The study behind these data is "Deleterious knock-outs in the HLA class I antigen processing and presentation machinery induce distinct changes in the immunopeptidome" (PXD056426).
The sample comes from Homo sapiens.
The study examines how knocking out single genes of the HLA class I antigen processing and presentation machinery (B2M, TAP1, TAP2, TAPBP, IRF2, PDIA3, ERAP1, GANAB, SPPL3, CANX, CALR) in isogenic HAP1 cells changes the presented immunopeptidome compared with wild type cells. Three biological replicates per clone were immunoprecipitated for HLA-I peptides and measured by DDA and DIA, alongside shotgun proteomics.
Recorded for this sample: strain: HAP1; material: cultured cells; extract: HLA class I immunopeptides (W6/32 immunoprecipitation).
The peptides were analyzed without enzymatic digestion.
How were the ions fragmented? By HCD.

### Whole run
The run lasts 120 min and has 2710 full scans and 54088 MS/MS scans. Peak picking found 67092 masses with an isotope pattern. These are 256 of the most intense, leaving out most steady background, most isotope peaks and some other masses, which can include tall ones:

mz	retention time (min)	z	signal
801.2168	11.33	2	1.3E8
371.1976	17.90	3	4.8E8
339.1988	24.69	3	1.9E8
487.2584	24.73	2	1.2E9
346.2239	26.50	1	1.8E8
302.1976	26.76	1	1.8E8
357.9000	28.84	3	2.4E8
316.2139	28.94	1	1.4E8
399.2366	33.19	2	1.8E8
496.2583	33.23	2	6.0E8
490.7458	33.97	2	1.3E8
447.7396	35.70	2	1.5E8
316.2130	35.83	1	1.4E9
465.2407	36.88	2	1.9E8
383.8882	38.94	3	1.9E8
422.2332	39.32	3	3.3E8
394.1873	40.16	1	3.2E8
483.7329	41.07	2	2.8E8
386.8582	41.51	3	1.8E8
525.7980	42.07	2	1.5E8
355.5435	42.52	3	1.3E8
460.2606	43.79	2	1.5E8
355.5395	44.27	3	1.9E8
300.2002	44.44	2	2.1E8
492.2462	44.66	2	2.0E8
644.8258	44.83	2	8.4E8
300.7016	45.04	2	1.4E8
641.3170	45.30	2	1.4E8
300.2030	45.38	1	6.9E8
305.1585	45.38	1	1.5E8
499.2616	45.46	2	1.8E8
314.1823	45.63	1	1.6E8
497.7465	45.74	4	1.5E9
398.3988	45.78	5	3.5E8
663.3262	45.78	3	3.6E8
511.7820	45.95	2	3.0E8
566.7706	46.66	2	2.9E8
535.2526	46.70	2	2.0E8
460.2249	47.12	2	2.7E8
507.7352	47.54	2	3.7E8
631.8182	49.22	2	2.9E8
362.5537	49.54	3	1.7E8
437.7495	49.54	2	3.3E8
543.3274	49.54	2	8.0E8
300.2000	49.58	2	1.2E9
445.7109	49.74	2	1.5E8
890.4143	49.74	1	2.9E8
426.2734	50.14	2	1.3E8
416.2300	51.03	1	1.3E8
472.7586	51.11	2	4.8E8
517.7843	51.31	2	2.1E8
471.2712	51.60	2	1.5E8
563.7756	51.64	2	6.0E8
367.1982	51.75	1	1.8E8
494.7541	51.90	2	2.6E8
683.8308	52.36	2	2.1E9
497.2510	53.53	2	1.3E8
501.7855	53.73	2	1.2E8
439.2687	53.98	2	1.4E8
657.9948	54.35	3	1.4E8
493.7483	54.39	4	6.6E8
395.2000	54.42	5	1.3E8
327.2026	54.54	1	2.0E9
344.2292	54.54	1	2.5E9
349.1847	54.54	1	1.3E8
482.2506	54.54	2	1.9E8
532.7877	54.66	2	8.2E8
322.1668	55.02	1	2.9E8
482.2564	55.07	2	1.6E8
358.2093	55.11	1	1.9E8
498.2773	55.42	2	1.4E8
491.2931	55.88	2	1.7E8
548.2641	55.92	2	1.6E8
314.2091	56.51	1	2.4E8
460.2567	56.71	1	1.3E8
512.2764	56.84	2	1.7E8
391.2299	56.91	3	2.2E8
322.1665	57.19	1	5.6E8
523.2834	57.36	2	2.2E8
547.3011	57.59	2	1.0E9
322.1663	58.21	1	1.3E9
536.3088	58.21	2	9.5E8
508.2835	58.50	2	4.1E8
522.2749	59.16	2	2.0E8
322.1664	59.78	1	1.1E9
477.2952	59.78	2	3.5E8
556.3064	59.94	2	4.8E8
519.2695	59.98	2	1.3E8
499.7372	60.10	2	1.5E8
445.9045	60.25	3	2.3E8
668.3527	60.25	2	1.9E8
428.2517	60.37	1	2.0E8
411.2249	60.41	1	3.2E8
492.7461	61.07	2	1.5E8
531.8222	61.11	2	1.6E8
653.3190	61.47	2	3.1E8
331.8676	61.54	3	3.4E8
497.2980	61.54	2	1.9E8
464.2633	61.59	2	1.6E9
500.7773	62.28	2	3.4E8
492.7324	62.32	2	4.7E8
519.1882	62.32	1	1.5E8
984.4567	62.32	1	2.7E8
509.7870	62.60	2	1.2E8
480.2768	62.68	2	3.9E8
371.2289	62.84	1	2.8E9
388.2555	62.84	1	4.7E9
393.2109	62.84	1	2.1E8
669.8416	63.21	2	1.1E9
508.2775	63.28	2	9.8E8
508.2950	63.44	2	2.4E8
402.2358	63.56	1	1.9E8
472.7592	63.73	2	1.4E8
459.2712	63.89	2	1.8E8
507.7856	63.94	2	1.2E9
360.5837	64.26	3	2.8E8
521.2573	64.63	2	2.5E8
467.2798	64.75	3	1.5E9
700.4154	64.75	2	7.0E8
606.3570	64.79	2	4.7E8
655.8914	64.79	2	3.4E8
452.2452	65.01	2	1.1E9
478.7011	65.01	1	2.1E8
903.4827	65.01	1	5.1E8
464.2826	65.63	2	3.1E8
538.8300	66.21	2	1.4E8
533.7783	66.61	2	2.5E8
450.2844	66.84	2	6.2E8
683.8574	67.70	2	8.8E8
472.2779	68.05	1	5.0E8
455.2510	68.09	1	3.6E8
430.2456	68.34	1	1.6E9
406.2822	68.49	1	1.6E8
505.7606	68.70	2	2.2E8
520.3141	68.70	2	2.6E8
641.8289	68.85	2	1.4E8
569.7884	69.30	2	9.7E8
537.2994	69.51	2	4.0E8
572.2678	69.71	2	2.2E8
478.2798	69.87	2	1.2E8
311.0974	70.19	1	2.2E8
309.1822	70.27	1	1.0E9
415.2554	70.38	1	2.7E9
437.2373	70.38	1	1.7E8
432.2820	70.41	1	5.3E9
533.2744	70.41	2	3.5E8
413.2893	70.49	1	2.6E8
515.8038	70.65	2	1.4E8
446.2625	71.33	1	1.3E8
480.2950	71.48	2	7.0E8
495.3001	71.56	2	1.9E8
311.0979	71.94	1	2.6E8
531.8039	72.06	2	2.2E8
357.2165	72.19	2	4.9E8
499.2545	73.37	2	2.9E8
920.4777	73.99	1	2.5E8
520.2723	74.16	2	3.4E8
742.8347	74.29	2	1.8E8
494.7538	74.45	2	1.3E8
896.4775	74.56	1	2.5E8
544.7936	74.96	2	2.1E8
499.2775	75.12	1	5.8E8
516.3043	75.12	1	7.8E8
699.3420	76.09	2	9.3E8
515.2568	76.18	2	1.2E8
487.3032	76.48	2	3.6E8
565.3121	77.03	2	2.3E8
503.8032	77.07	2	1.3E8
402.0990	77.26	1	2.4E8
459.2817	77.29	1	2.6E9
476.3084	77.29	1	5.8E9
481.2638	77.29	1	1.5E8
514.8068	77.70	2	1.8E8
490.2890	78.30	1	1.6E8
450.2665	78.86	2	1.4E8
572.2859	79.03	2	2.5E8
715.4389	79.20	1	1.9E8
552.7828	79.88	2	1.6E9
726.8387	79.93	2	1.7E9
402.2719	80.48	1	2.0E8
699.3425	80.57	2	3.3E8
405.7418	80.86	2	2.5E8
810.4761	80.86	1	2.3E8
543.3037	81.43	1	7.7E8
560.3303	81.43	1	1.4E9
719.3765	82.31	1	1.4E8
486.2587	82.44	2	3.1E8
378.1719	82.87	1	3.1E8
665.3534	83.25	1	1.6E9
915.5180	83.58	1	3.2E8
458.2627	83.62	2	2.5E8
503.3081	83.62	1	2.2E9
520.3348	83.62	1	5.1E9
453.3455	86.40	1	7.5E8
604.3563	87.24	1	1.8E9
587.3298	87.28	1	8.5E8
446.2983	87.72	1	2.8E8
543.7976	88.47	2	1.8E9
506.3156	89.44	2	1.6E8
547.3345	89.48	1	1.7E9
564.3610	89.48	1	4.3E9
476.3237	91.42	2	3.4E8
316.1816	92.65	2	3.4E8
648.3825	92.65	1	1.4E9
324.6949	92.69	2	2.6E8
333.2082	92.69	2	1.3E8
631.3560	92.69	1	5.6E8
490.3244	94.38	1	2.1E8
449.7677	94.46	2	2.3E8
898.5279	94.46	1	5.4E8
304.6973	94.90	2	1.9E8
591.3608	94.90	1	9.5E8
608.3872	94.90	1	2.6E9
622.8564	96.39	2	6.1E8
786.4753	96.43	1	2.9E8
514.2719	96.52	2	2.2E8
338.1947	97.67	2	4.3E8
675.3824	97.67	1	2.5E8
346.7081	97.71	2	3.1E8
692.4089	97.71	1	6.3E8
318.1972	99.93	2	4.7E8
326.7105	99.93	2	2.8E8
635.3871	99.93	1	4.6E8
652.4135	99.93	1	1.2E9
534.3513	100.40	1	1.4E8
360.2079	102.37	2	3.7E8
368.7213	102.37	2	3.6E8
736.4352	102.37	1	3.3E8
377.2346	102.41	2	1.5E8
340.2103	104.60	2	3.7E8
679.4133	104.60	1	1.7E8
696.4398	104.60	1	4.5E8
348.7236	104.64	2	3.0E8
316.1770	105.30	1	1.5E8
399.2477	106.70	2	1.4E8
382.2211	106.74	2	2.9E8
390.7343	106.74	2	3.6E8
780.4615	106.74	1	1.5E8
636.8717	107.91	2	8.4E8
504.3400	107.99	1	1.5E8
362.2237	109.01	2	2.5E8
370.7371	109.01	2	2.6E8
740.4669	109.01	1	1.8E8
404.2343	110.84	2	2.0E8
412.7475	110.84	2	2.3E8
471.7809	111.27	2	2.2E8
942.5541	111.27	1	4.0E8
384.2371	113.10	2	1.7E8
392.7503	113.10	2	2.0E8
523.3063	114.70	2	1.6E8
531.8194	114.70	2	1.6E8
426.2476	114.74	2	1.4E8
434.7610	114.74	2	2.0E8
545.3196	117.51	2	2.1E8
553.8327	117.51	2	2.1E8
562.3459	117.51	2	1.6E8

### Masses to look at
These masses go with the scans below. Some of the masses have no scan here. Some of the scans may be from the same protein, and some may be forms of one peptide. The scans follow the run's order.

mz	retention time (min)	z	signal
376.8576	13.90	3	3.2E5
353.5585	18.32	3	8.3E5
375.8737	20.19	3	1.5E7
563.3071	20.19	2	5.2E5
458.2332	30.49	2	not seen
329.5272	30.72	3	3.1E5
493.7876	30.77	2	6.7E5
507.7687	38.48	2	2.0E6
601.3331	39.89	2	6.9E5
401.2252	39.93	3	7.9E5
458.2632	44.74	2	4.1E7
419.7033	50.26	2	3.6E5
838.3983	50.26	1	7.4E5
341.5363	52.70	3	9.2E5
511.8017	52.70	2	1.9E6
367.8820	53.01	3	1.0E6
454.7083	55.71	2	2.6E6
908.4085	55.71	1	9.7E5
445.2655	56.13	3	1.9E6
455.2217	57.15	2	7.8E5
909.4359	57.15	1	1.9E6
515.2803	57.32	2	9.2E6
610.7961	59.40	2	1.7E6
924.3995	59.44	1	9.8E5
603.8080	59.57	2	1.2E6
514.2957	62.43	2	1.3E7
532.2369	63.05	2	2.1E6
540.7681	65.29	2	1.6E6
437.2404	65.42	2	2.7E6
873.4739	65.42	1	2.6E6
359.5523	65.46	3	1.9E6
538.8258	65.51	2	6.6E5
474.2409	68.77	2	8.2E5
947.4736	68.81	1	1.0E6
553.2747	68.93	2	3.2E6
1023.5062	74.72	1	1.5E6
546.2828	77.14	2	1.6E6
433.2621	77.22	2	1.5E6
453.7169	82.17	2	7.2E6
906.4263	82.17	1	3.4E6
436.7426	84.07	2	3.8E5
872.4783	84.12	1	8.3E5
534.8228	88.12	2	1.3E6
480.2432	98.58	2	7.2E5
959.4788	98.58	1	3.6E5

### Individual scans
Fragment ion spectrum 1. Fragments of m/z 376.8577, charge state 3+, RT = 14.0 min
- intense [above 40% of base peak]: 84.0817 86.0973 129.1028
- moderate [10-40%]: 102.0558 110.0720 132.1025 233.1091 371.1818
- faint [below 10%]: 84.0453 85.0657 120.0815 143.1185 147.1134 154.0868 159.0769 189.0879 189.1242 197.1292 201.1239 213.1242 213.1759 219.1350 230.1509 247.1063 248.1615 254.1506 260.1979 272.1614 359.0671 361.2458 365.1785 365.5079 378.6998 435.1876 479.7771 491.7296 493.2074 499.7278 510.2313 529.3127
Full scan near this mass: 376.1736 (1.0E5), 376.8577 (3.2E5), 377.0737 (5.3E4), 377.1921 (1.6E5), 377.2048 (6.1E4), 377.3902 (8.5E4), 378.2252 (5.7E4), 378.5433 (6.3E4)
What each peak is:
y1	132.1025
y2	260.1979
y3	361.2458
y6(2+)	378.6998
b4	510.2313
b7(2+)	435.1876
y8-18(2+)	491.7296
b4-17	493.2074
b4-17(2+)	247.1063
a2	230.1509
precursor-17(3+)	371.1818
imm E-18	84.0453
imm K-17	84.0817
imm L/I	86.0973
imm E	102.0558
imm H	110.0720
Candidate peptides:
* KEDHEETKL (prob. 0.99)
From: Sodium-dependent phosphate transporter 1 (SLC20A1, Q8WUM9)

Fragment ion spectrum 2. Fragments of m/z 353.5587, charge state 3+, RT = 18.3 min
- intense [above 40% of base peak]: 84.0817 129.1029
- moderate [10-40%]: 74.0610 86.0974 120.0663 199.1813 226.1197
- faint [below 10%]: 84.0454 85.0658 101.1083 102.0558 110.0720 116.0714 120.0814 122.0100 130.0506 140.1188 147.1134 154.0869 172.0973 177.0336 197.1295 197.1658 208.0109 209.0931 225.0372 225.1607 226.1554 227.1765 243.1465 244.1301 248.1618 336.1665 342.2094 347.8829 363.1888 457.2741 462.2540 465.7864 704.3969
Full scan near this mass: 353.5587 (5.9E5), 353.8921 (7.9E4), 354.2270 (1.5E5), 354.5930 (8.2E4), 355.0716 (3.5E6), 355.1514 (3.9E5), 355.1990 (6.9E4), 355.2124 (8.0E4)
What each peak is:
y1	120.0663
y2	248.1618
y3	363.1888
y4	462.2540
y6	704.3969
y8(2+)	465.7864
y1-18	102.0558
y2-17(2+)	116.0714
y8-17(2+)	457.2741
b2-17	225.1607
b4-18(2+)	226.1554
a1	101.1083
precursor-17(3+)	347.8829
imm T	74.0610
imm K-17	84.0817
imm L/I	86.0974
Candidate peptides:
* KLINKVDKT (prob. 0.99)
From: Zinc finger protein 711 (ZNF711, Q9Y462)

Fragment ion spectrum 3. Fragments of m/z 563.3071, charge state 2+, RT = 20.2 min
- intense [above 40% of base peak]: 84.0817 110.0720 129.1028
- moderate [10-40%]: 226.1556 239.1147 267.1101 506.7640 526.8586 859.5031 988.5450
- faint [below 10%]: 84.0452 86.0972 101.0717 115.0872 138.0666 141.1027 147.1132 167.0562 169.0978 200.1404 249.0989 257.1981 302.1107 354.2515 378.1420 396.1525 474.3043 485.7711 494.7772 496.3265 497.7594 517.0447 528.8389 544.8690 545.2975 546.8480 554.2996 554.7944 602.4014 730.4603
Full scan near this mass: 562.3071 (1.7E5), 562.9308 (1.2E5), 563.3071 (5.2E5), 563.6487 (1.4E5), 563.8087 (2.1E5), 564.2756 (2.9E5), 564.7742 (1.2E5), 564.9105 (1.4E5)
What each peak is:
y4	474.3043
y5	602.4014
y6	730.4603
y7	859.5031
y8	988.5450
y8(2+)	494.7772
b2	267.1101
b3	396.1525
b8(2+)	497.7594
y8-18(2+)	485.7711
b2-18	249.0989
b3-18	378.1420
a2	239.1147
precursor-18(2+)	554.2996
precursor-17(2+)	554.7944
imm E-18	84.0452
imm K-17	84.0817
imm L/I	86.0972
imm Q	101.0717
imm H	110.0720
Candidate peptides:
* HEEQKSVRL (prob. 0.99)
From: MICOS complex subunit MIC25 (CHCHD6, Q9BRQ6)

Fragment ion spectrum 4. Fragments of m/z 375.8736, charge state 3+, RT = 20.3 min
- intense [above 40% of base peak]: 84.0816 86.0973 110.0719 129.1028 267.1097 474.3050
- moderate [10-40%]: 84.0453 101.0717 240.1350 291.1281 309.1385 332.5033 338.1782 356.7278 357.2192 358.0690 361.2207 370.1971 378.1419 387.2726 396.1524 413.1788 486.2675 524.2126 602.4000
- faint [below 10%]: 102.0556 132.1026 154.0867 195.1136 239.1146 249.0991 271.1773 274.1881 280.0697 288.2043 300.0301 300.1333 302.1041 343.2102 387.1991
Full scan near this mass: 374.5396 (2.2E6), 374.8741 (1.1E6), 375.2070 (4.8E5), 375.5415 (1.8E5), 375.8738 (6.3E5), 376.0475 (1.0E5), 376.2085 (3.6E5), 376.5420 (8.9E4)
Same neutral mass as scan 3, in a different charge state and at about the same time. The peaks in common include scan 3's b2, b3, y4 and y5.
What each peak is:
y1	132.1026
y2	288.2043
y3	387.2726
y4	474.3050
y5	602.4000
b2	267.1097
b3	396.1524
b4	524.2126
y2-17	271.1773
y6-18(2+)	356.7278
y6-17(2+)	357.2192
y8-17(2+)	486.2675
b2-18	249.0991
b3-18	378.1419
a2	239.1146
precursor-17(3+)	370.1971
int SVR	343.2102
imm E-18	84.0453
imm K-17	84.0816
imm L/I	86.0973
imm Q	101.0717
imm E	102.0556
imm H	110.0719
Candidate peptides:
* HEEQKSVRL (prob. 0.99)
From: MICOS complex subunit MIC25 (CHCHD6, Q9BRQ6)

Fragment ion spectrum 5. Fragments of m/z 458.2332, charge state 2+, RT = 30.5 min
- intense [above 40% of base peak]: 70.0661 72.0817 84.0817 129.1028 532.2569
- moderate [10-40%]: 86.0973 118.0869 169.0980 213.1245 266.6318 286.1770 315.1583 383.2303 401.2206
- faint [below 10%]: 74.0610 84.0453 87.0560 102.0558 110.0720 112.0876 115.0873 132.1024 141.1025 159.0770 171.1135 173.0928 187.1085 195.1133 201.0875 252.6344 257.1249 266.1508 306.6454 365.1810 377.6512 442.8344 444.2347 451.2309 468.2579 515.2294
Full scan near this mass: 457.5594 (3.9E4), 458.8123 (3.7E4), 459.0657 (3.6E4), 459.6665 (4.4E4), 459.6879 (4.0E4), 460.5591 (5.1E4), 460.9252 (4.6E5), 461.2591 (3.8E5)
What each peak is:
y1	132.1024
y3	286.1770
y4	383.2303
y2-18	171.1135
b5-18	515.2294
b6-18(2+)	306.6454
imm P	70.0661
imm E-18	84.0453
imm K-17	84.0817
imm L/I	86.0973
imm E	102.0558
Candidate peptides:
* KESMGPPGL (prob. 0.45)
From: C-type lectin domain family 14 member A (CLEC14A, Q86T13), if the peptide is right

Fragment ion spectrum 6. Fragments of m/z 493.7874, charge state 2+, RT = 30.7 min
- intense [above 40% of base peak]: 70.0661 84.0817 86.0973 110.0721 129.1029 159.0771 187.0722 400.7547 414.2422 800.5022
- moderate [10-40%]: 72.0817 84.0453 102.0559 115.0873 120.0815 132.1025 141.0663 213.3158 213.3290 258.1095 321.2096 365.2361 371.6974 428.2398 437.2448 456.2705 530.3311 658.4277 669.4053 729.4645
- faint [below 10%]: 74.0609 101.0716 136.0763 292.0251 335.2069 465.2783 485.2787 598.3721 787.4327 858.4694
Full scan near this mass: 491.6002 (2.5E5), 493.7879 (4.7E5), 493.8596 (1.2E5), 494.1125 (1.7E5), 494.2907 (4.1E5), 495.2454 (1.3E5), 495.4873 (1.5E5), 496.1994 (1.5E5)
What each peak is:
y1	132.1025
y4	530.3311
y5	658.4277
y6	729.4645
y6(2+)	365.2361
y7	800.5022
y7(2+)	400.7547
y8(2+)	465.2783
b2	187.0722
b3	258.1095
b7(2+)	371.6974
b8(2+)	428.2398
y8-18(2+)	456.2705
a2	159.0771
precursor-17(2+)	485.2787
imm E-18	84.0453
imm K-17	84.0817
imm L/I	86.0973
imm E	102.0559
Candidate peptides:
* GEAAKREIL (prob. 0.99)
From: Serine/threonine-protein phosphatase 1 regulatory subunit 10 (PPP1R10, Q96QC0)

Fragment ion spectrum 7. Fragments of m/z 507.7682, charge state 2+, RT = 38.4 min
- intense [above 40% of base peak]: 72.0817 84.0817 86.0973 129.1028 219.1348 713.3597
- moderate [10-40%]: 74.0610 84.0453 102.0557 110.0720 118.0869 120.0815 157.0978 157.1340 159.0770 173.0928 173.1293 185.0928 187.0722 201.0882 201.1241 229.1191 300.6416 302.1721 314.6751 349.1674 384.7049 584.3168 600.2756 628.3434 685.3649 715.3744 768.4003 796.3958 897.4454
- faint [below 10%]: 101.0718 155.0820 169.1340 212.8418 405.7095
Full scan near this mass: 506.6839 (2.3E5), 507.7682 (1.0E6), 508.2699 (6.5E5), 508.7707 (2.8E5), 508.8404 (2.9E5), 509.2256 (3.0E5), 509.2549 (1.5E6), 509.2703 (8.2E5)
What each peak is:
y1	118.0869
y5	628.3434
y5(2+)	314.6751
y6	715.3744
b2	187.0722
b7	768.4003
b7(2+)	384.7049
b8	897.4454
y2-18	229.1191
a2	159.0770
imm V	72.0817
imm E-18	84.0453
imm L/I	86.0973
imm Q	101.0718
imm E	102.0557
Candidate peptides:
* GEISPQREV (prob. 0.85)
From: LIM domain only protein 7 (LMO7, Q8WWI1)

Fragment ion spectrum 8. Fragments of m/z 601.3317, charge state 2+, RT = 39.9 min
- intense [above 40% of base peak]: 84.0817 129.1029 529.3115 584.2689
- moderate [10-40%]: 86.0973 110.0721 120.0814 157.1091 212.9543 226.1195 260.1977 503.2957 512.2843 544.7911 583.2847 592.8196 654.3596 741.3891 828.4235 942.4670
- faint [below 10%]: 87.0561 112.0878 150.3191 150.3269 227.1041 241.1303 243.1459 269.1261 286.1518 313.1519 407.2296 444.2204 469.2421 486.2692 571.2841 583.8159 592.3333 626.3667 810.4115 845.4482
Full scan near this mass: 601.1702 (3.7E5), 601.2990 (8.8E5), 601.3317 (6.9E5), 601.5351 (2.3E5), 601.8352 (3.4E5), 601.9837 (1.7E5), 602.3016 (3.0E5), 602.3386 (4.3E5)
What each peak is:
y2	260.1977
b2	286.1518
b4	444.2204
b6	654.3596
b7	741.3891
b8	828.4235
b9	942.4670
b2-17	269.1261
b8-18	810.4115
a6	626.3667
precursor-17(2+)	592.8196
imm K-17	84.0817
imm L/I	86.0973
imm N	87.0561
imm R-17	112.0878
Candidate peptides:
* REASPLSSNKL (prob. 0.99)
From: Zinc finger protein 711 (ZNF711, Q9Y462)

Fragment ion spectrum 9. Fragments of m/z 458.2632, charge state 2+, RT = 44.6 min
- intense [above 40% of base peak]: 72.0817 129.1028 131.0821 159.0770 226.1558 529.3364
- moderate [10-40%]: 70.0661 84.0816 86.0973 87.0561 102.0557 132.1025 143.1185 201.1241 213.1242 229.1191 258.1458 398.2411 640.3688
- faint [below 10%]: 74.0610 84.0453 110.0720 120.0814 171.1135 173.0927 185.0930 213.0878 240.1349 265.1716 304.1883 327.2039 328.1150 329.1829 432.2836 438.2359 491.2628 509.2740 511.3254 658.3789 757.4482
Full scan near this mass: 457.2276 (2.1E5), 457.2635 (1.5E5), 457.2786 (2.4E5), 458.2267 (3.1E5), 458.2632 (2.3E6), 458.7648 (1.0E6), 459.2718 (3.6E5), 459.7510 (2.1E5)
What each peak is:
y1	132.1025
y3	304.1883
y4	432.2836
y5	529.3364
y5(2+)	265.1716
y6	658.3789
y7	757.4482
b2	159.0770
b3	258.1458
y5-18	511.3254
y6-18	640.3688
b3-18	240.1349
a2	131.0821
int AV-28	143.1185
int AV	171.1135
int TA	173.0927
int VE-28	201.1241
int PK	226.1558
int VE	229.1191
int PKT	327.2039
int PKTA	398.2411
imm P	70.0661
imm V	72.0817
imm T	74.0610
imm E-18	84.0453
imm K-17	84.0816
imm L/I	86.0973
imm E	102.0557
Candidate peptides:
* SAVEPKTAL (prob. 0.99)
From: LIM domain only protein 7 (LMO7, Q8WWI1)

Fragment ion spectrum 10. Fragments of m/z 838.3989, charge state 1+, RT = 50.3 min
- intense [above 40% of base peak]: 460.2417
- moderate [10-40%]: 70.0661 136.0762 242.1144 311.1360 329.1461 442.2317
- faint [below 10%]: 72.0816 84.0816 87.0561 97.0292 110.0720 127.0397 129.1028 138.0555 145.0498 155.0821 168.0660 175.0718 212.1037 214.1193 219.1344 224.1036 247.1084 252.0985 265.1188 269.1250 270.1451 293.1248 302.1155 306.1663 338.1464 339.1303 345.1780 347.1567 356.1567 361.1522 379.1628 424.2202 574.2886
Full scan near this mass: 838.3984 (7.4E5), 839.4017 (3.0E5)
What each peak is:
y2	219.1344
y3	306.1663
y5	460.2417
y6	574.2886
b2	265.1188
b3	379.1628
y4-18	345.1780
y5-18	442.2317
int PG	155.0821
int SS	175.0718
int NP	212.1037
int PGS-18	224.1036
int PGS	242.1144
int NPG	269.1250
int PGSS	329.1461
int NPGS	356.1567
imm P	70.0661
imm N	87.0561
imm Y	136.0762
Candidate peptides:
* YTNPGSSL (prob. 0.98)
From: Myocyte-specific enhancer factor 2A (MEF2A, Q02078)

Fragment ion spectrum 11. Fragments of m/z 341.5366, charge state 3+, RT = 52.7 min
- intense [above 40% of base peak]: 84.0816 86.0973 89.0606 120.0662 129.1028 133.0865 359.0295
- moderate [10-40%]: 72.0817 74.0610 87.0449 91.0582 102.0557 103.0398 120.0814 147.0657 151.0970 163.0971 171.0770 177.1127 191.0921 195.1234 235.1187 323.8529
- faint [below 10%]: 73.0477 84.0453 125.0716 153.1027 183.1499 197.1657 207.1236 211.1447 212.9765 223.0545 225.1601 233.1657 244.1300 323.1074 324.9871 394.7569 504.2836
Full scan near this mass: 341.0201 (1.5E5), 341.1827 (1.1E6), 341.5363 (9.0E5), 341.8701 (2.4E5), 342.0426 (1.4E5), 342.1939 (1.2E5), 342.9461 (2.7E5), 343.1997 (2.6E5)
What each peak is:
y1	120.0662
b4	504.2836
y1-18	102.0557
b2-17	225.1601
b4-17(2+)	244.1300
imm T	74.0610
imm K-17	84.0816
imm L/I	86.0973
imm F	120.0814
Candidate peptides:
* KLFDKIAST (prob. 0.90)
From: Phosphatidylinositol 4-phosphate 3-kinase C2 domain-containing subunit alpha (PIK3C2A, O00443)

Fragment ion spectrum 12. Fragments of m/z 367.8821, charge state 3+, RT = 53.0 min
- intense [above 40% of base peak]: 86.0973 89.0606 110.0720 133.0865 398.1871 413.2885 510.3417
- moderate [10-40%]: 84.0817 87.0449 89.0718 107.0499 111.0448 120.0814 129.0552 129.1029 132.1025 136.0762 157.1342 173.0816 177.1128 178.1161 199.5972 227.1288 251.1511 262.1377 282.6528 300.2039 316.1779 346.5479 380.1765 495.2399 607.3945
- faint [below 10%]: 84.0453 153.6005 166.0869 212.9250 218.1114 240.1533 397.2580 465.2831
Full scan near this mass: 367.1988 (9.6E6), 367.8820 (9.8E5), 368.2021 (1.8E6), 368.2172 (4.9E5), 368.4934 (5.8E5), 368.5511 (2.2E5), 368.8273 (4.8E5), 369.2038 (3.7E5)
What each peak is: none
Candidate peptides: no reliable match

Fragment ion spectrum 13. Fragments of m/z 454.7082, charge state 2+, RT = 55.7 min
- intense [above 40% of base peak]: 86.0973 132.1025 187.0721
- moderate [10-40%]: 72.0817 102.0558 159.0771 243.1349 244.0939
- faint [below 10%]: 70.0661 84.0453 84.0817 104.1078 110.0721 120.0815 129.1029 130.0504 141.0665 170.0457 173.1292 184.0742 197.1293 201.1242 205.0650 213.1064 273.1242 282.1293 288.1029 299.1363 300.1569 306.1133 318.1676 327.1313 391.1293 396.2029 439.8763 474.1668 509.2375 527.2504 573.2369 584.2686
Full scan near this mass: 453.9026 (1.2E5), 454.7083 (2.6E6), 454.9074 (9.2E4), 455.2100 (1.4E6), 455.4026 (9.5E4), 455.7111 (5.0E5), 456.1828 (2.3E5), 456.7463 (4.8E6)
What each peak is:
y1	132.1025
y3	318.1676
b2	187.0721
b3	244.0939
b4	391.1293
y2-18	243.1349
y3-18	300.1569
b4-64	327.1313
b5-18	474.1668
b6-64	527.2504
b6-18	573.2369
b7-64	584.2686
a2	159.0771
int TV-28	173.1292
int TV	201.1242
int GM(+15.99)	205.0650
int GM(+15.99)T-18	288.1029
int GM(+15.99)T	306.1133
imm V	72.0817
imm E-18	84.0453
imm L/I	86.0973
imm E	102.0558
Candidate peptides:
* GEGM(+15.99)TVGEL (prob. 0.99)
From: Modulator of apoptosis 1 (MOAP1, Q96BY2)

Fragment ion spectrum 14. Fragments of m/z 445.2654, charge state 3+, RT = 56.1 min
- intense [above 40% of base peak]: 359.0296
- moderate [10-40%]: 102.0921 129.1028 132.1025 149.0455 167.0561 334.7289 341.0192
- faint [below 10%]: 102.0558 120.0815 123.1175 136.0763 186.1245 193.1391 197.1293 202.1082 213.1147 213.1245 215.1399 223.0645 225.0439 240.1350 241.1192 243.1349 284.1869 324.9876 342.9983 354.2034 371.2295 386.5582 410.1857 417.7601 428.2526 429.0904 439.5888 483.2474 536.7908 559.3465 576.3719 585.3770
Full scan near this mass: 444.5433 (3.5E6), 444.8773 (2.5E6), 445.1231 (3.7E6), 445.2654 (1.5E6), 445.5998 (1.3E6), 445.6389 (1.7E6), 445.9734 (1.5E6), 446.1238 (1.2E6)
What each peak is:
y1	132.1025
y5	559.3465
y7(2+)	417.7601
b3	371.2295
b2-18	240.1350
b2-17	241.1192
b3-17	354.2034
b4-17	483.2474
b9-17(2+)	536.7908
precursor-17(3+)	439.5888
imm E	102.0558
imm F	120.0815
Candidate peptides:
* KELEFKGKEIL (prob. 0.90)
From: Protein FAM184A (FAM184A, Q8NB25)

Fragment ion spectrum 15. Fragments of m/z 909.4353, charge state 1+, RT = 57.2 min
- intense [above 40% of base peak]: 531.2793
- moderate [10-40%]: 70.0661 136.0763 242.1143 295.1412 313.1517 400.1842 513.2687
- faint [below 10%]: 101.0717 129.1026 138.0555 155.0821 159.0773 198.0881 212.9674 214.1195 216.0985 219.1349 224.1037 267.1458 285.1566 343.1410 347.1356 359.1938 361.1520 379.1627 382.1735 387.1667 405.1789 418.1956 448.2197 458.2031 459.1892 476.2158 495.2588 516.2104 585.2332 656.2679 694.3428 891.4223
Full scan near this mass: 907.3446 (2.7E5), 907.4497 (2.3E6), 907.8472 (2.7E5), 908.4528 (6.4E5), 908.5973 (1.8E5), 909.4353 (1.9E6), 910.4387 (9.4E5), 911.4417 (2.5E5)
What each peak is:
y2	219.1349
y6	531.2793
y7	694.3428
b2	216.0985
b3	379.1627
b4	476.2158
y4-18	359.1938
y6-18	513.2687
b4-18	458.2031
b4-17	459.1892
b5-17	516.2104
a1	101.0717
a4	448.2197
precursor-18	891.4223
int PG	155.0821
int SA	159.0773
int PGS-18	224.1037
int PGS	242.1143
int PGSA	313.1517
int PGSAS	400.1842
int SYPG	405.1789
imm P	70.0661
imm Y	136.0763
Candidate peptides:
* QSYPGSASL (prob. 0.99)
From: Homeobox protein DLX-1 (DLX1, P56177)

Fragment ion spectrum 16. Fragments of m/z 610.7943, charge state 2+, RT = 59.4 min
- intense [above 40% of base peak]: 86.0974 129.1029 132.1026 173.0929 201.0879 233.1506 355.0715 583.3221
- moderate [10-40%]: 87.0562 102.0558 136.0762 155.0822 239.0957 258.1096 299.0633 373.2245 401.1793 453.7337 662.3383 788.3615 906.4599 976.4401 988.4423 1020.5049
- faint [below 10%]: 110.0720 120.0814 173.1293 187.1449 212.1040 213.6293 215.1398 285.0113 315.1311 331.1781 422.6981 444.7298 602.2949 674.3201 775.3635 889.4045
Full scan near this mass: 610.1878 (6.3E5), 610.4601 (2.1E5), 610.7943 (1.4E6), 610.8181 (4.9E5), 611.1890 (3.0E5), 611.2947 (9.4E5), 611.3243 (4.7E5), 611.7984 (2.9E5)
What each peak is:
y1	132.1026
y2	233.1506
y6	662.3383
y8	906.4599
y8(2+)	453.7337
y10	1020.5049
b2	201.0879
b3	258.1096
b4	315.1311
b10	988.4423
y2-18	215.1398
y8-18(2+)	444.7298
a2	173.0929
int GP	155.0822
int GGP	212.1040
int PFK	373.2245
int PFKDGE	674.3201
imm L/I	86.0974
imm E	102.0558
imm F	120.0814
Candidate peptides:
* AEGGPFKDGETL (prob. 0.99)
From: Chromodomain-helicase-DNA-binding protein 7 (CHD7, Q9P2D1)

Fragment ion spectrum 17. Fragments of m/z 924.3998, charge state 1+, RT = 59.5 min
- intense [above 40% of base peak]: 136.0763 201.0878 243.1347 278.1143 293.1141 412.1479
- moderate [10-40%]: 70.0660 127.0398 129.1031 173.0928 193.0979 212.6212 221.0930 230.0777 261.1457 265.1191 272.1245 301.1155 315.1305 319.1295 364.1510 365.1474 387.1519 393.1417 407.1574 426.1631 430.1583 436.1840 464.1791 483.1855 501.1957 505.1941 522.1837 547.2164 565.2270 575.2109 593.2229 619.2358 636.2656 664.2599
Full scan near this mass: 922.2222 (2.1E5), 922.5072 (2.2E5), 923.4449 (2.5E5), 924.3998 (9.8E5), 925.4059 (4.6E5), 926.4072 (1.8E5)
What each peak is:
y2	261.1457
b2	201.0878
b3	272.1245
b4	387.1519
b6	501.1957
b7	664.2599
y2-18	243.1347
b5-18	426.1631
b6-18	483.1855
a2	173.0928
a7	636.2656
int DGG	230.0777
int GGY	278.1143
int ADGG	301.1155
int DGGY	393.1417
int GGYE	407.1574
imm Y	136.0763
Candidate peptides:
* AEADGGYEL (prob. 0.99)
From: Phospholipid phosphatase-related protein type 3 (PLPPR3, Q6T4P5)

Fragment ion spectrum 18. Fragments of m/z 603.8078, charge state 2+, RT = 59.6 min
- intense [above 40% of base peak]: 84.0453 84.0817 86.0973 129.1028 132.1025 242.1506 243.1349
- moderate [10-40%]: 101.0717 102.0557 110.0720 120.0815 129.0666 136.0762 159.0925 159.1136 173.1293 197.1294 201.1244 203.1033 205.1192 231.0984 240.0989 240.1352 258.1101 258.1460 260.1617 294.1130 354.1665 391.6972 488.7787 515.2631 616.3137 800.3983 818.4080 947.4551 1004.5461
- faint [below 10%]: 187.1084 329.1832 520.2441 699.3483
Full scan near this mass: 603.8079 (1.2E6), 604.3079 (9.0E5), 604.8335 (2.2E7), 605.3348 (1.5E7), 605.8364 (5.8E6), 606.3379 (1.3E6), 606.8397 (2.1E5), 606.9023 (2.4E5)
What each peak is:
y1	132.1025
y2	260.1617
b2	258.1460
b3	329.1832
b4	515.2631
b5	616.3137
b7	818.4080
b8	947.4551
y2-18	242.1506
y2-17	243.1349
b2-18	240.1352
b6-18	699.3483
b7-18	800.3983
imm E-18	84.0453
imm K-17	84.0817
imm L/I	86.0973
imm Q	101.0717
imm E	102.0557
imm W	159.0925
Candidate peptides:
* KEAWTTTEQL (prob. 0.99)
From: Phosphatidylinositol 4-phosphate 3-kinase C2 domain-containing subunit alpha (PIK3C2A, O00443)

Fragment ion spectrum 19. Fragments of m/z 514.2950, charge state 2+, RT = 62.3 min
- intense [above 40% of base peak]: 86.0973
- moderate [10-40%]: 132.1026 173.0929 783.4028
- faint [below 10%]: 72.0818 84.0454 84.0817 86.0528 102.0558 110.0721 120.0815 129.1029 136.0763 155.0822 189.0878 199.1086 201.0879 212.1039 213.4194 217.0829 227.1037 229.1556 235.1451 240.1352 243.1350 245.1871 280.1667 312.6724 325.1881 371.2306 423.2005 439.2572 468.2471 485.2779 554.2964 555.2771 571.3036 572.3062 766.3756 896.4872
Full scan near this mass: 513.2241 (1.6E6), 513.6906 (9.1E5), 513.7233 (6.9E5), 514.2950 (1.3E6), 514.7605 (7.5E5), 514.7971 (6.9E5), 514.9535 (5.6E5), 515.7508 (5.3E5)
What each peak is:
y1	132.1026
y2	245.1871
b3	371.2306
b4	485.2779
b5	572.3062
b7	783.4028
b8	896.4872
y4-17	439.2572
b2-18	240.1352
b4-17	468.2471
b5-18	554.2964
b5-17	555.2771
b7-17	766.3756
int PN	212.1039
int EI	243.1350
int PNL	325.1881
imm E-18	84.0454
imm K-17	84.0817
imm L/I	86.0973
imm E	102.0558
Candidate peptides:
* KEINSPNLL (prob. 0.99)
From: Son of sevenless homolog 1 (SOS1, Q07889) (or a close relative)

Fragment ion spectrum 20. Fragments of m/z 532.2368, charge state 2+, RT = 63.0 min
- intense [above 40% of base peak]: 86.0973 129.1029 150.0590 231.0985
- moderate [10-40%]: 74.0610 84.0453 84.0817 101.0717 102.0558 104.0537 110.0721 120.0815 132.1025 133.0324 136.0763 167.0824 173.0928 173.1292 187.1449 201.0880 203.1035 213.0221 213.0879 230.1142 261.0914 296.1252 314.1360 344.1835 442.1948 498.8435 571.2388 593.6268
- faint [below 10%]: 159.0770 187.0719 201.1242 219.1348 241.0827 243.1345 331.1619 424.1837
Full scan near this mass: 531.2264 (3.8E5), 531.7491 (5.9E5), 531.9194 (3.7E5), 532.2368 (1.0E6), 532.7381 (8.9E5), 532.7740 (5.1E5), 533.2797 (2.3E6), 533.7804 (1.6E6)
What each peak is:
y1	150.0590
b2	231.0985
b3	344.1835
y2-18	261.0914
b2-18	213.0879
a1	74.0610
a2	203.1035
int TQ	230.1142
int EI	243.1345
int PDT-18	296.1252
int PDT	314.1360
int PDTQ	442.1948
int PDTQE	571.2388
imm E-18	84.0453
imm L/I	86.0973
imm Q	101.0717
imm E	102.0558
imm M	104.0537
Candidate peptides:
* TEIPDTQEM (prob. 0.90)
From: Cap-specific mRNA (nucleoside-2'-O-)-methyltransferase 1 (CMTR1, Q8N1G2)

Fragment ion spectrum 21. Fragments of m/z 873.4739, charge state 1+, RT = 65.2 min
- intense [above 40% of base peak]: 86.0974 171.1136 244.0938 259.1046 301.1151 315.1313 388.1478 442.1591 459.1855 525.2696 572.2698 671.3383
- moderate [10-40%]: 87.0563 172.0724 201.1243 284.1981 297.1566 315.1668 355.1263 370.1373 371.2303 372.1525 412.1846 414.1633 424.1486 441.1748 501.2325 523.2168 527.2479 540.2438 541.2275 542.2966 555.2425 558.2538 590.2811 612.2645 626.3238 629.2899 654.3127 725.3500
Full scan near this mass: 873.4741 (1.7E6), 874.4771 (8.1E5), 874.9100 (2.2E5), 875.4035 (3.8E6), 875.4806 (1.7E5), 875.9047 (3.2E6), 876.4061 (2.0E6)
What each peak is:
y6	590.2811
b2	171.1136
b3	284.1981
b4	371.2303
b6	542.2966
b7	671.3383
y6-18	572.2698
b6-17	525.2696
b7-17	654.3127
b8-17	725.3500
int SGN	259.1046
int GNE	301.1151
int NEA	315.1313
int GNEA	372.1525
int SGNE	388.1478
imm L/I	86.0974
imm N	87.0563
Candidate peptides:
* VAISGNEAL (prob. 0.99)
From: Zinc finger homeobox protein 4 (ZFHX4, Q86UP3)

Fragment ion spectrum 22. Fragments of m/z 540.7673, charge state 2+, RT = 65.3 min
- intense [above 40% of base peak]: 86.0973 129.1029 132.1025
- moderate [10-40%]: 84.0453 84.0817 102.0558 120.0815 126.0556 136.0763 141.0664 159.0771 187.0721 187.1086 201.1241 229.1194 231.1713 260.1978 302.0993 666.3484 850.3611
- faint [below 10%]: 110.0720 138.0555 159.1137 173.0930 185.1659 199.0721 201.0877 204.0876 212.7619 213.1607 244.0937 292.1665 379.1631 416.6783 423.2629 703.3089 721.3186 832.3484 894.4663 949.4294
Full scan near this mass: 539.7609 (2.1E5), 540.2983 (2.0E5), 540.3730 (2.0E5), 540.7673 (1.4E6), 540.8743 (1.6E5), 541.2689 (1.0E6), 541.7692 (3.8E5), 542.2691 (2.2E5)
What each peak is:
y1	132.1025
y2	231.1713
b7	721.3186
b8	850.3611
b9	949.4294
y2-18	213.1607
b7-18	703.3089
b8-18	832.3484
b8-18(2+)	416.6783
int EDG	302.0993
imm E-18	84.0453
imm K-17	84.0817
imm L/I	86.0973
imm E	102.0558
imm F	120.0815
Candidate peptides:
* KEDGFGSEVI (prob. 0.90)
From: Zinc finger protein 711 (ZNF711, Q9Y462)

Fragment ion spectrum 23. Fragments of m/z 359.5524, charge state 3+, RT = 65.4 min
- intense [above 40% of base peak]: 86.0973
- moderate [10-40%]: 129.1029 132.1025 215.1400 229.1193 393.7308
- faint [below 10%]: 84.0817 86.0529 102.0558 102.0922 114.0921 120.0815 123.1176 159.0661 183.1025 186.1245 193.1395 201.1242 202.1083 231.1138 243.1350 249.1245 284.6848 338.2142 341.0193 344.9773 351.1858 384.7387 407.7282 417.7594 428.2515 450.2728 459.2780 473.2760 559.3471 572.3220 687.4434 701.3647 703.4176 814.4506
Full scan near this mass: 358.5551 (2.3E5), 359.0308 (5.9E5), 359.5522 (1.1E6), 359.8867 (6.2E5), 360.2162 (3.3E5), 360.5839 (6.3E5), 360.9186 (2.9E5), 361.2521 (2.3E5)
Relative to scan 14, this peptide measures about 257.14 Da lighter. The peaks in common include scan 14's y1, y5 and y7(2+).
What each peak is:
y1	132.1025
y5	559.3471
y6	687.4434
y7(2+)	417.7594
b2	243.1350
b6	703.4176
b8(2+)	473.2760
y1-18	114.0921
b7-18	814.4506
b7-18(2+)	407.7282
a2	215.1400
int KG	186.1245
int GKEI	428.2515
imm K-17	84.0817
imm L/I	86.0973
imm E	102.0558
imm F	120.0815
Candidate peptides:
* LEFKGKEIL (prob. 0.99)
From: Protein FAM184A (FAM184A, Q8NB25)

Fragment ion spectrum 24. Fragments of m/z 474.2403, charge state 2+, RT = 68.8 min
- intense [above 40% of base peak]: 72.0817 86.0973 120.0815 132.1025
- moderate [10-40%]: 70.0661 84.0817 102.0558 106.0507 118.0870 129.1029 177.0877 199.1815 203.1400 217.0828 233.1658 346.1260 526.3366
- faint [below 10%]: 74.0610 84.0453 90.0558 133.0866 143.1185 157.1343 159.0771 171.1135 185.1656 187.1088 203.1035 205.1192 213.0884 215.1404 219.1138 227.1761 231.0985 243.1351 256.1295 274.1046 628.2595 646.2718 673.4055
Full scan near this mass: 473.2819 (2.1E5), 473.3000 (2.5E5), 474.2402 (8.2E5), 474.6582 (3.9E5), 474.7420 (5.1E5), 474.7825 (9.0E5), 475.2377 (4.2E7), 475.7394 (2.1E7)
What each peak is:
y1	132.1025
y2	203.1400
b2	231.0985
b3	346.1260
b7	646.2718
b2-18	213.0884
b7-18	628.2595
a1	74.0610
a2	203.1035
int VA-28	143.1185
int VA	171.1135
imm V	72.0817
imm E-18	84.0453
imm L/I	86.0973
imm E	102.0558
Candidate peptides:
* TEDVGSGVAL (prob. 0.99)
From: N-acetylglucosamine-6-phosphate deacetylase (AMDHD2, Q9Y303)

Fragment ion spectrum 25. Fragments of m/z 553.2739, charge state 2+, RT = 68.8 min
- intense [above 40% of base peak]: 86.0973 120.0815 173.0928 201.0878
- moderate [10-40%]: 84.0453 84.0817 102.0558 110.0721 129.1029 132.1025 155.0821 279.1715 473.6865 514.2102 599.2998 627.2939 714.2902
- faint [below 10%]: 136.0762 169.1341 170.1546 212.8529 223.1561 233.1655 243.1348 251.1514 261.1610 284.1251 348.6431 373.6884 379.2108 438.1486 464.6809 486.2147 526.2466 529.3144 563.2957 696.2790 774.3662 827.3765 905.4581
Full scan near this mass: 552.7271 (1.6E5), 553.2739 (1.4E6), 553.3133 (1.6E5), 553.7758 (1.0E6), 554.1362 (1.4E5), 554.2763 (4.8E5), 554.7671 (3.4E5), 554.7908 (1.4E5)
What each peak is:
y1	132.1025
y2	279.1715
y4	529.3144
y7	905.4581
b2	201.0878
b6	714.2902
b7	827.3765
y2-18	261.1610
b3-18	284.1251
b6-18	696.2790
b6-18(2+)	348.6431
a2	173.0928
int HI-28	223.1561
int HI	251.1514
int QHI	379.2108
int TM(+15.99)QH	514.2102
int M(+15.99)QHI	526.2466
imm E-18	84.0453
imm L/I	86.0973
imm E	102.0558
imm H	110.0721
imm F	120.0815
Candidate peptides:
* AETM(+15.99)QHIFL (prob. 0.99)
From: Inositol 1,4,5-trisphosphate-gated calcium channel ITPR3 (ITPR3, Q14573)

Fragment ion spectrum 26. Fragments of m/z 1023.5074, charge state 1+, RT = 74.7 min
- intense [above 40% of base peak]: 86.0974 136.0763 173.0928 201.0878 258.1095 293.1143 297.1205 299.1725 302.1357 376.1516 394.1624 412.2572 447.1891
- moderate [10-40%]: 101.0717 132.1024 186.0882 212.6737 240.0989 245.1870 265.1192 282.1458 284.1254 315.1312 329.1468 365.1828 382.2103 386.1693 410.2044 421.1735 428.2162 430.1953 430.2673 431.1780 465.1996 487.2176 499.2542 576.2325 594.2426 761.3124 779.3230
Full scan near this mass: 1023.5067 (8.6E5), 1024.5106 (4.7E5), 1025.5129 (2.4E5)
What each peak is:
y1	132.1024
y2	245.1870
y4	430.2673
b2	293.1143
b3	394.1624
b4	465.1996
b5	594.2426
b7	779.3230
y4-18	412.2572
b4-18	447.1891
b5-18	576.2325
b7-18	761.3124
a2	265.1192
int TA	173.0928
int QG	186.0882
int AE	201.0878
int EQ-18	240.0989
int EQ	258.1095
int ETA-18	284.1254
int EQG-18	297.1205
int QGL	299.1725
int ETA	302.1357
int EQG	315.1312
int AEQ	329.1468
int AEQG	386.1693
int EQGL	428.2162
int TAEQ	430.1953
int ETAE	431.1780
imm L/I	86.0974
imm Q	101.0717
imm Y	136.0763
Candidate peptides:
* YETAEQGLL (prob. 0.99)
From: Zinc finger protein 711 (ZNF711, Q9Y462) (or a close relative)

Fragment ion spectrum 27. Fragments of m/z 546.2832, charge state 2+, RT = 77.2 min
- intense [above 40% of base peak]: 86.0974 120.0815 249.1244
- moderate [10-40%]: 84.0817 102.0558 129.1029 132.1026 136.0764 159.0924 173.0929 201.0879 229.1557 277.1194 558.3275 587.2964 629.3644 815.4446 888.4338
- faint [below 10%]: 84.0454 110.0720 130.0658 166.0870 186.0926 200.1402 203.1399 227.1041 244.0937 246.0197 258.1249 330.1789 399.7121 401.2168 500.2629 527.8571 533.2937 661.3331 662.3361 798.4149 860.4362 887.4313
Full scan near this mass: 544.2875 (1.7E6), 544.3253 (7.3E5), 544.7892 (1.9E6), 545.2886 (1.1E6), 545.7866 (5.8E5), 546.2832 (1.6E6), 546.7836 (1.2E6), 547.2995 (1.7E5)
What each peak is:
y1	132.1026
y2	229.1557
y5	558.3275
y6	629.3644
y7	815.4446
b2	277.1194
b5	662.3361
y7-17	798.4149
y7-17(2+)	399.7121
a2	249.1244
int AK	200.1402
int WA	258.1249
int KNS	330.1789
int AKNS	401.2168
int WAKN	500.2629
imm E-18	84.0454
imm K-17	84.0817
imm L/I	86.0974
imm E	102.0558
imm F	120.0815
imm W	159.0924
Candidate peptides:
* FEWAKNSPL (prob. 0.99)
From: Peroxisomal acyl-coenzyme A oxidase 1 (ACOX1, Q15067)

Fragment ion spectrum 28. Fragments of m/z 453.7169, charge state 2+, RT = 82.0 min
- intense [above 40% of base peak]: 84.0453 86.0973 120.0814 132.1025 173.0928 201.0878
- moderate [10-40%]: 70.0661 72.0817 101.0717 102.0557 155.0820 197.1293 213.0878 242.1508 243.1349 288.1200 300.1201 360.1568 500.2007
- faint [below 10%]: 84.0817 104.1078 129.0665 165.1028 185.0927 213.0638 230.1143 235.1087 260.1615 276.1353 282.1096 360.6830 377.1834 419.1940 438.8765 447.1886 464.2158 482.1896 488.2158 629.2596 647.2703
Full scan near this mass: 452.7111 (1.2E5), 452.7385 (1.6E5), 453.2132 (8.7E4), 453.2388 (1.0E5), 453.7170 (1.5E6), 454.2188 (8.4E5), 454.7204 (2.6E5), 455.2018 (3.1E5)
What each peak is:
y1	132.1025
y2	260.1615
b2	201.0878
b3	288.1200
b5	500.2007
b6	647.2703
y2-18	242.1508
y2-17	243.1349
b5-18	482.1896
b6-18	629.2596
a2	173.0928
int SP	185.0927
int PD	213.0878
int FQ	276.1353
int SPD-18	282.1096
int SPD	300.1201
int PDF	360.1568
int SPDF	447.1886
int PDFQ	488.2158
imm P	70.0661
imm E-18	84.0453
imm L/I	86.0973
imm Q	101.0717
imm E	102.0557
imm F	120.0814
Candidate peptides:
* AESPDFQL (prob. 0.98)
From: Chromodomain-helicase-DNA-binding protein 7 (CHD7, Q9P2D1)

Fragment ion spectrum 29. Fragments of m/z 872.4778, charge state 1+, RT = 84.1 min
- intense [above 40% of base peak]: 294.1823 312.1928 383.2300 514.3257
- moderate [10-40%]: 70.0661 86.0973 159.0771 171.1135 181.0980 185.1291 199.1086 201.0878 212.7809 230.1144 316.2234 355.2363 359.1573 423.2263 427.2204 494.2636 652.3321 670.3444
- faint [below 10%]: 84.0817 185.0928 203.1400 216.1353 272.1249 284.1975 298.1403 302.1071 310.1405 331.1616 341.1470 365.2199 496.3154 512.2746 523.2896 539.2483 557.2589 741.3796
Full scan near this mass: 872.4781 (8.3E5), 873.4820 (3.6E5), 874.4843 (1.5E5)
What each peak is:
y2	203.1400
y3	316.2234
y5	514.3257
b2	159.0771
b3	230.1144
b4	359.1573
b6	557.2589
b7	670.3444
b8	741.3796
y2-18	185.1291
y5-18	496.3154
b4-18	341.1470
b6-18	539.2483
b7-18	652.3321
a4	331.1616
int PT-28	171.1135
int PT-18	181.0980
int PT	199.1086
int AE	201.0878
int AAE	272.1249
int PTL-18	294.1823
int AEP	298.1403
int PTL	312.1928
int PTLA	383.2300
imm P	70.0661
imm L/I	86.0973
Candidate peptides:
* SAAEPTLAL (prob. 0.99)
From: Insulin receptor substrate 4 (IRS4, O14654)

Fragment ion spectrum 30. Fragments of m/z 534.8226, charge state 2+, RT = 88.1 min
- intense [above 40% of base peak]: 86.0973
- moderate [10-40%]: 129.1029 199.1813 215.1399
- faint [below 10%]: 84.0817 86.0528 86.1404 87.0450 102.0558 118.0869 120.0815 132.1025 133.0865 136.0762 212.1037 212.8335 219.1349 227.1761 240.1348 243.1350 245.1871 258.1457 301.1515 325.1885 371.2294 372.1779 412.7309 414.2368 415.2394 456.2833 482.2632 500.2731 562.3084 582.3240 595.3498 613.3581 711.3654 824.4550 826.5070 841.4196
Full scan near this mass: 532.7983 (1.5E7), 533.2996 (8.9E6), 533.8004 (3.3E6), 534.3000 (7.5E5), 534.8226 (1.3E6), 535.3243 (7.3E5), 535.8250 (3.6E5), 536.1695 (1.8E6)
What each peak is:
y1	132.1025
y2	245.1871
y4	456.2833
y7	826.5070
b2	243.1350
b3	372.1779
b4	500.2731
b5	613.3581
b7	824.4550
b7(2+)	412.7309
y2-18	227.1761
b4-18	482.2632
b5-18	595.3498
a2	215.1399
int PN	212.1037
int EK-18	240.1348
int EK	258.1457
int IPN	325.1885
int EKI	371.2294
imm K-17	84.0817
imm L/I	86.0973
imm E	102.0558
Candidate peptides:
* LEEKIPNIL (prob. 0.99)
From: Glutathione S-transferase A4 (GSTA4, O15217)

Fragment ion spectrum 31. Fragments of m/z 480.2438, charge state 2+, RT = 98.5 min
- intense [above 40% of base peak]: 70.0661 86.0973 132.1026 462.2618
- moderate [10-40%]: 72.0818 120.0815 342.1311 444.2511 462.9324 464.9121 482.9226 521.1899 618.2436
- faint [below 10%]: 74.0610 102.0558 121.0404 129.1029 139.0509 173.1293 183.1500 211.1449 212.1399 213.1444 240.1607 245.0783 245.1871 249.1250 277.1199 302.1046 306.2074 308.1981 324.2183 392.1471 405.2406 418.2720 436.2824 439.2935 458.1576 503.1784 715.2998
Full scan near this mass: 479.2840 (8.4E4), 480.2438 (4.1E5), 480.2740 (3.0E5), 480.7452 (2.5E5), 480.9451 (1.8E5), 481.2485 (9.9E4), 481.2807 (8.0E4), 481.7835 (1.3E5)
What each peak is:
y1	132.1026
y2	245.1871
y4	439.2935
b2	277.1199
b3	392.1471
b4	521.1899
b5	618.2436
b6	715.2998
b4-18	503.1784
a2	249.1250
int PL-28	183.1500
int PL	211.1449
int ED	245.0783
int PPL	308.1981
int DEP	342.1311
imm P	70.0661
imm L/I	86.0973
imm E	102.0558
imm F	120.0815
Candidate peptides:
* FEDEPPLL (prob. 0.95)
From: Protein YIPF5 (YIPF5, Q969M3)

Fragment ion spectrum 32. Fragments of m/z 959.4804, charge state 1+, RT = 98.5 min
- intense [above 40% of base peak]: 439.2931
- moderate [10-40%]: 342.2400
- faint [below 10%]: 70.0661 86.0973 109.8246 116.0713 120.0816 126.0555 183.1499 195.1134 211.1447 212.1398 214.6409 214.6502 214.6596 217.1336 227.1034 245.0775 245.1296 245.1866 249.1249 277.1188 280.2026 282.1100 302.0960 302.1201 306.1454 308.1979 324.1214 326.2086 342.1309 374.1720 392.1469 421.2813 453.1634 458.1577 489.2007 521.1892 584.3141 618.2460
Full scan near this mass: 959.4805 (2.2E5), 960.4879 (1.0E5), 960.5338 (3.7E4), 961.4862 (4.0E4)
Same neutral mass as scan 31, at another charge and at about the same time. Shared peaks include scan 31's b2, b3, b4, b5, y2 and y4.
What each peak is:
y2	245.1866
y3	342.2400
y4	439.2931
b2	277.1188
b3	392.1469
b4	521.1892
b5	618.2460
y4-18	421.2813
a2	249.1249
int PL-28	183.1499
int PP	195.1134
int PL	211.1447
int EP	227.1034
int ED	245.0775
int PPL	308.1979
int DEP-18	324.1214
int DEP	342.1309
imm P	70.0661
imm L/I	86.0973
imm F	120.0816
Candidate peptides:
* FEDEPPLL (prob. 0.90)
* FDEEPPLL (prob. 0.05)
From: Protein YIPF5 (YIPF5, Q969M3)

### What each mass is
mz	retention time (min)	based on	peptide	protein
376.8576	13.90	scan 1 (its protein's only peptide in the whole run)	KEDHEETKL	SLC20A1 (rests on one peptide)
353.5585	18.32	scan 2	KLINKVDKT	ZNF711
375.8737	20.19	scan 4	HEEQKSVRL	CHCHD6
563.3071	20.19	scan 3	HEEQKSVRL	CHCHD6
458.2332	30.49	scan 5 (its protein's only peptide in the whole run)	KESMGPPGL (only a guess)	CLEC14A, if the peptide is right (rests on one peptide)
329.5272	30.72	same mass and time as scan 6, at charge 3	GEAAKREIL	PPP1R10
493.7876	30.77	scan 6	GEAAKREIL	PPP1R10
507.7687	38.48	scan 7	GEISPQREV	LMO7
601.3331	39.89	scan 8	REASPLSSNKL	ZNF711
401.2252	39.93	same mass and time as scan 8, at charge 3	REASPLSSNKL	ZNF711
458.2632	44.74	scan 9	SAVEPKTAL	LMO7
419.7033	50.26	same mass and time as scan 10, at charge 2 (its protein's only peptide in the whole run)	YTNPGSSL	MEF2A (rests on one peptide)
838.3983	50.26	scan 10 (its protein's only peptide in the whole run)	YTNPGSSL	MEF2A (rests on one peptide)
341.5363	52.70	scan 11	KLFDKIAST	PIK3C2A
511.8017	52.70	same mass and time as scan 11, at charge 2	KLFDKIAST	PIK3C2A
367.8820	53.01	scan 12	no label	-
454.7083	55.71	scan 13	GEGM(+15.99)TVGEL	MOAP1
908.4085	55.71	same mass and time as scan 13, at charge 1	GEGM(+15.99)TVGEL	MOAP1
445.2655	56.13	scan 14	KELEFKGKEIL	FAM184A
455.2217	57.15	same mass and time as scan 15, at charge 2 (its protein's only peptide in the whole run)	QSYPGSASL	DLX1 (rests on one peptide)
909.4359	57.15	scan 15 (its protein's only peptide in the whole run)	QSYPGSASL	DLX1 (rests on one peptide)
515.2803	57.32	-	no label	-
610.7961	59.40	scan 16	AEGGPFKDGETL	CHD7
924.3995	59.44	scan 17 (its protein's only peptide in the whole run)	AEADGGYEL	PLPPR3 (rests on one peptide)
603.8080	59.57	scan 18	KEAWTTTEQL	PIK3C2A
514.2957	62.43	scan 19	KEINSPNLL	SOS1 (or a close relative)
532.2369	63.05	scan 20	TEIPDTQEM	CMTR1
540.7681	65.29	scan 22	KEDGFGSEVI	ZNF711
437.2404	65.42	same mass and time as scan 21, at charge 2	VAISGNEAL	ZFHX4
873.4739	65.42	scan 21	VAISGNEAL	ZFHX4
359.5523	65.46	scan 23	LEFKGKEIL	FAM184A
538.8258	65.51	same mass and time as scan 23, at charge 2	LEFKGKEIL	FAM184A
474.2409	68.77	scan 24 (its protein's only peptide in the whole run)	TEDVGSGVAL	AMDHD2 (rests on one peptide)
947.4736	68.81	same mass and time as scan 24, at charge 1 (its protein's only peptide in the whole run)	TEDVGSGVAL	AMDHD2 (rests on one peptide)
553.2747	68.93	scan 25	AETM(+15.99)QHIFL	ITPR3
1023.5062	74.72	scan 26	YETAEQGLL	ZNF711 (or a close relative)
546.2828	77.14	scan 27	FEWAKNSPL	ACOX1
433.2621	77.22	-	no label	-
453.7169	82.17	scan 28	AESPDFQL	CHD7
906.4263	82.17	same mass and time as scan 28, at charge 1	AESPDFQL	CHD7
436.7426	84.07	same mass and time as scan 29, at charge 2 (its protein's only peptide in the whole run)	SAAEPTLAL	IRS4 (rests on one peptide)
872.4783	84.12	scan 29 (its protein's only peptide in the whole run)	SAAEPTLAL	IRS4 (rests on one peptide)
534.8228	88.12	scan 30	LEEKIPNIL	GSTA4
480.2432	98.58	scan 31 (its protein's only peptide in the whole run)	FEDEPPLL	YIPF5 (rests on one peptide)
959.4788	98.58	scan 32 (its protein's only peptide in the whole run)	FEDEPPLL	YIPF5 (rests on one peptide)

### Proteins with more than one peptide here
- Scans 2, 8, 22 and 26: 4 peptides of Zinc finger protein 711 (ZNF711, Q9Y462). These scans cover residues 235-244, 437-445, 456-466 and 483-491 of its 761 residues. 1 of the peptides could also come from a close relative.
- Scans 7 and 9: 2 peptides of LIM domain only protein 7 (LMO7, Q8WWI1). These scans cover residues 300-308 and 1023-1031 of its 1683 residues.
- Scans 11 and 18: 2 peptides of Phosphatidylinositol 4-phosphate 3-kinase C2 domain-containing subunit alpha (PIK3C2A, O00443). These scans cover residues 225-233 and 677-686 of its 1686 residues.
- Scans 14 and 23: 2 peptides of Protein FAM184A (FAM184A, Q8NB25). These scans cover residues 902-912 of its 1140 residues.
- Scans 16 and 28: 2 peptides of Chromodomain-helicase-DNA-binding protein 7 (CHD7, Q9P2D1). These scans cover residues 1275-1282 and 2942-2953 of its 2997 residues.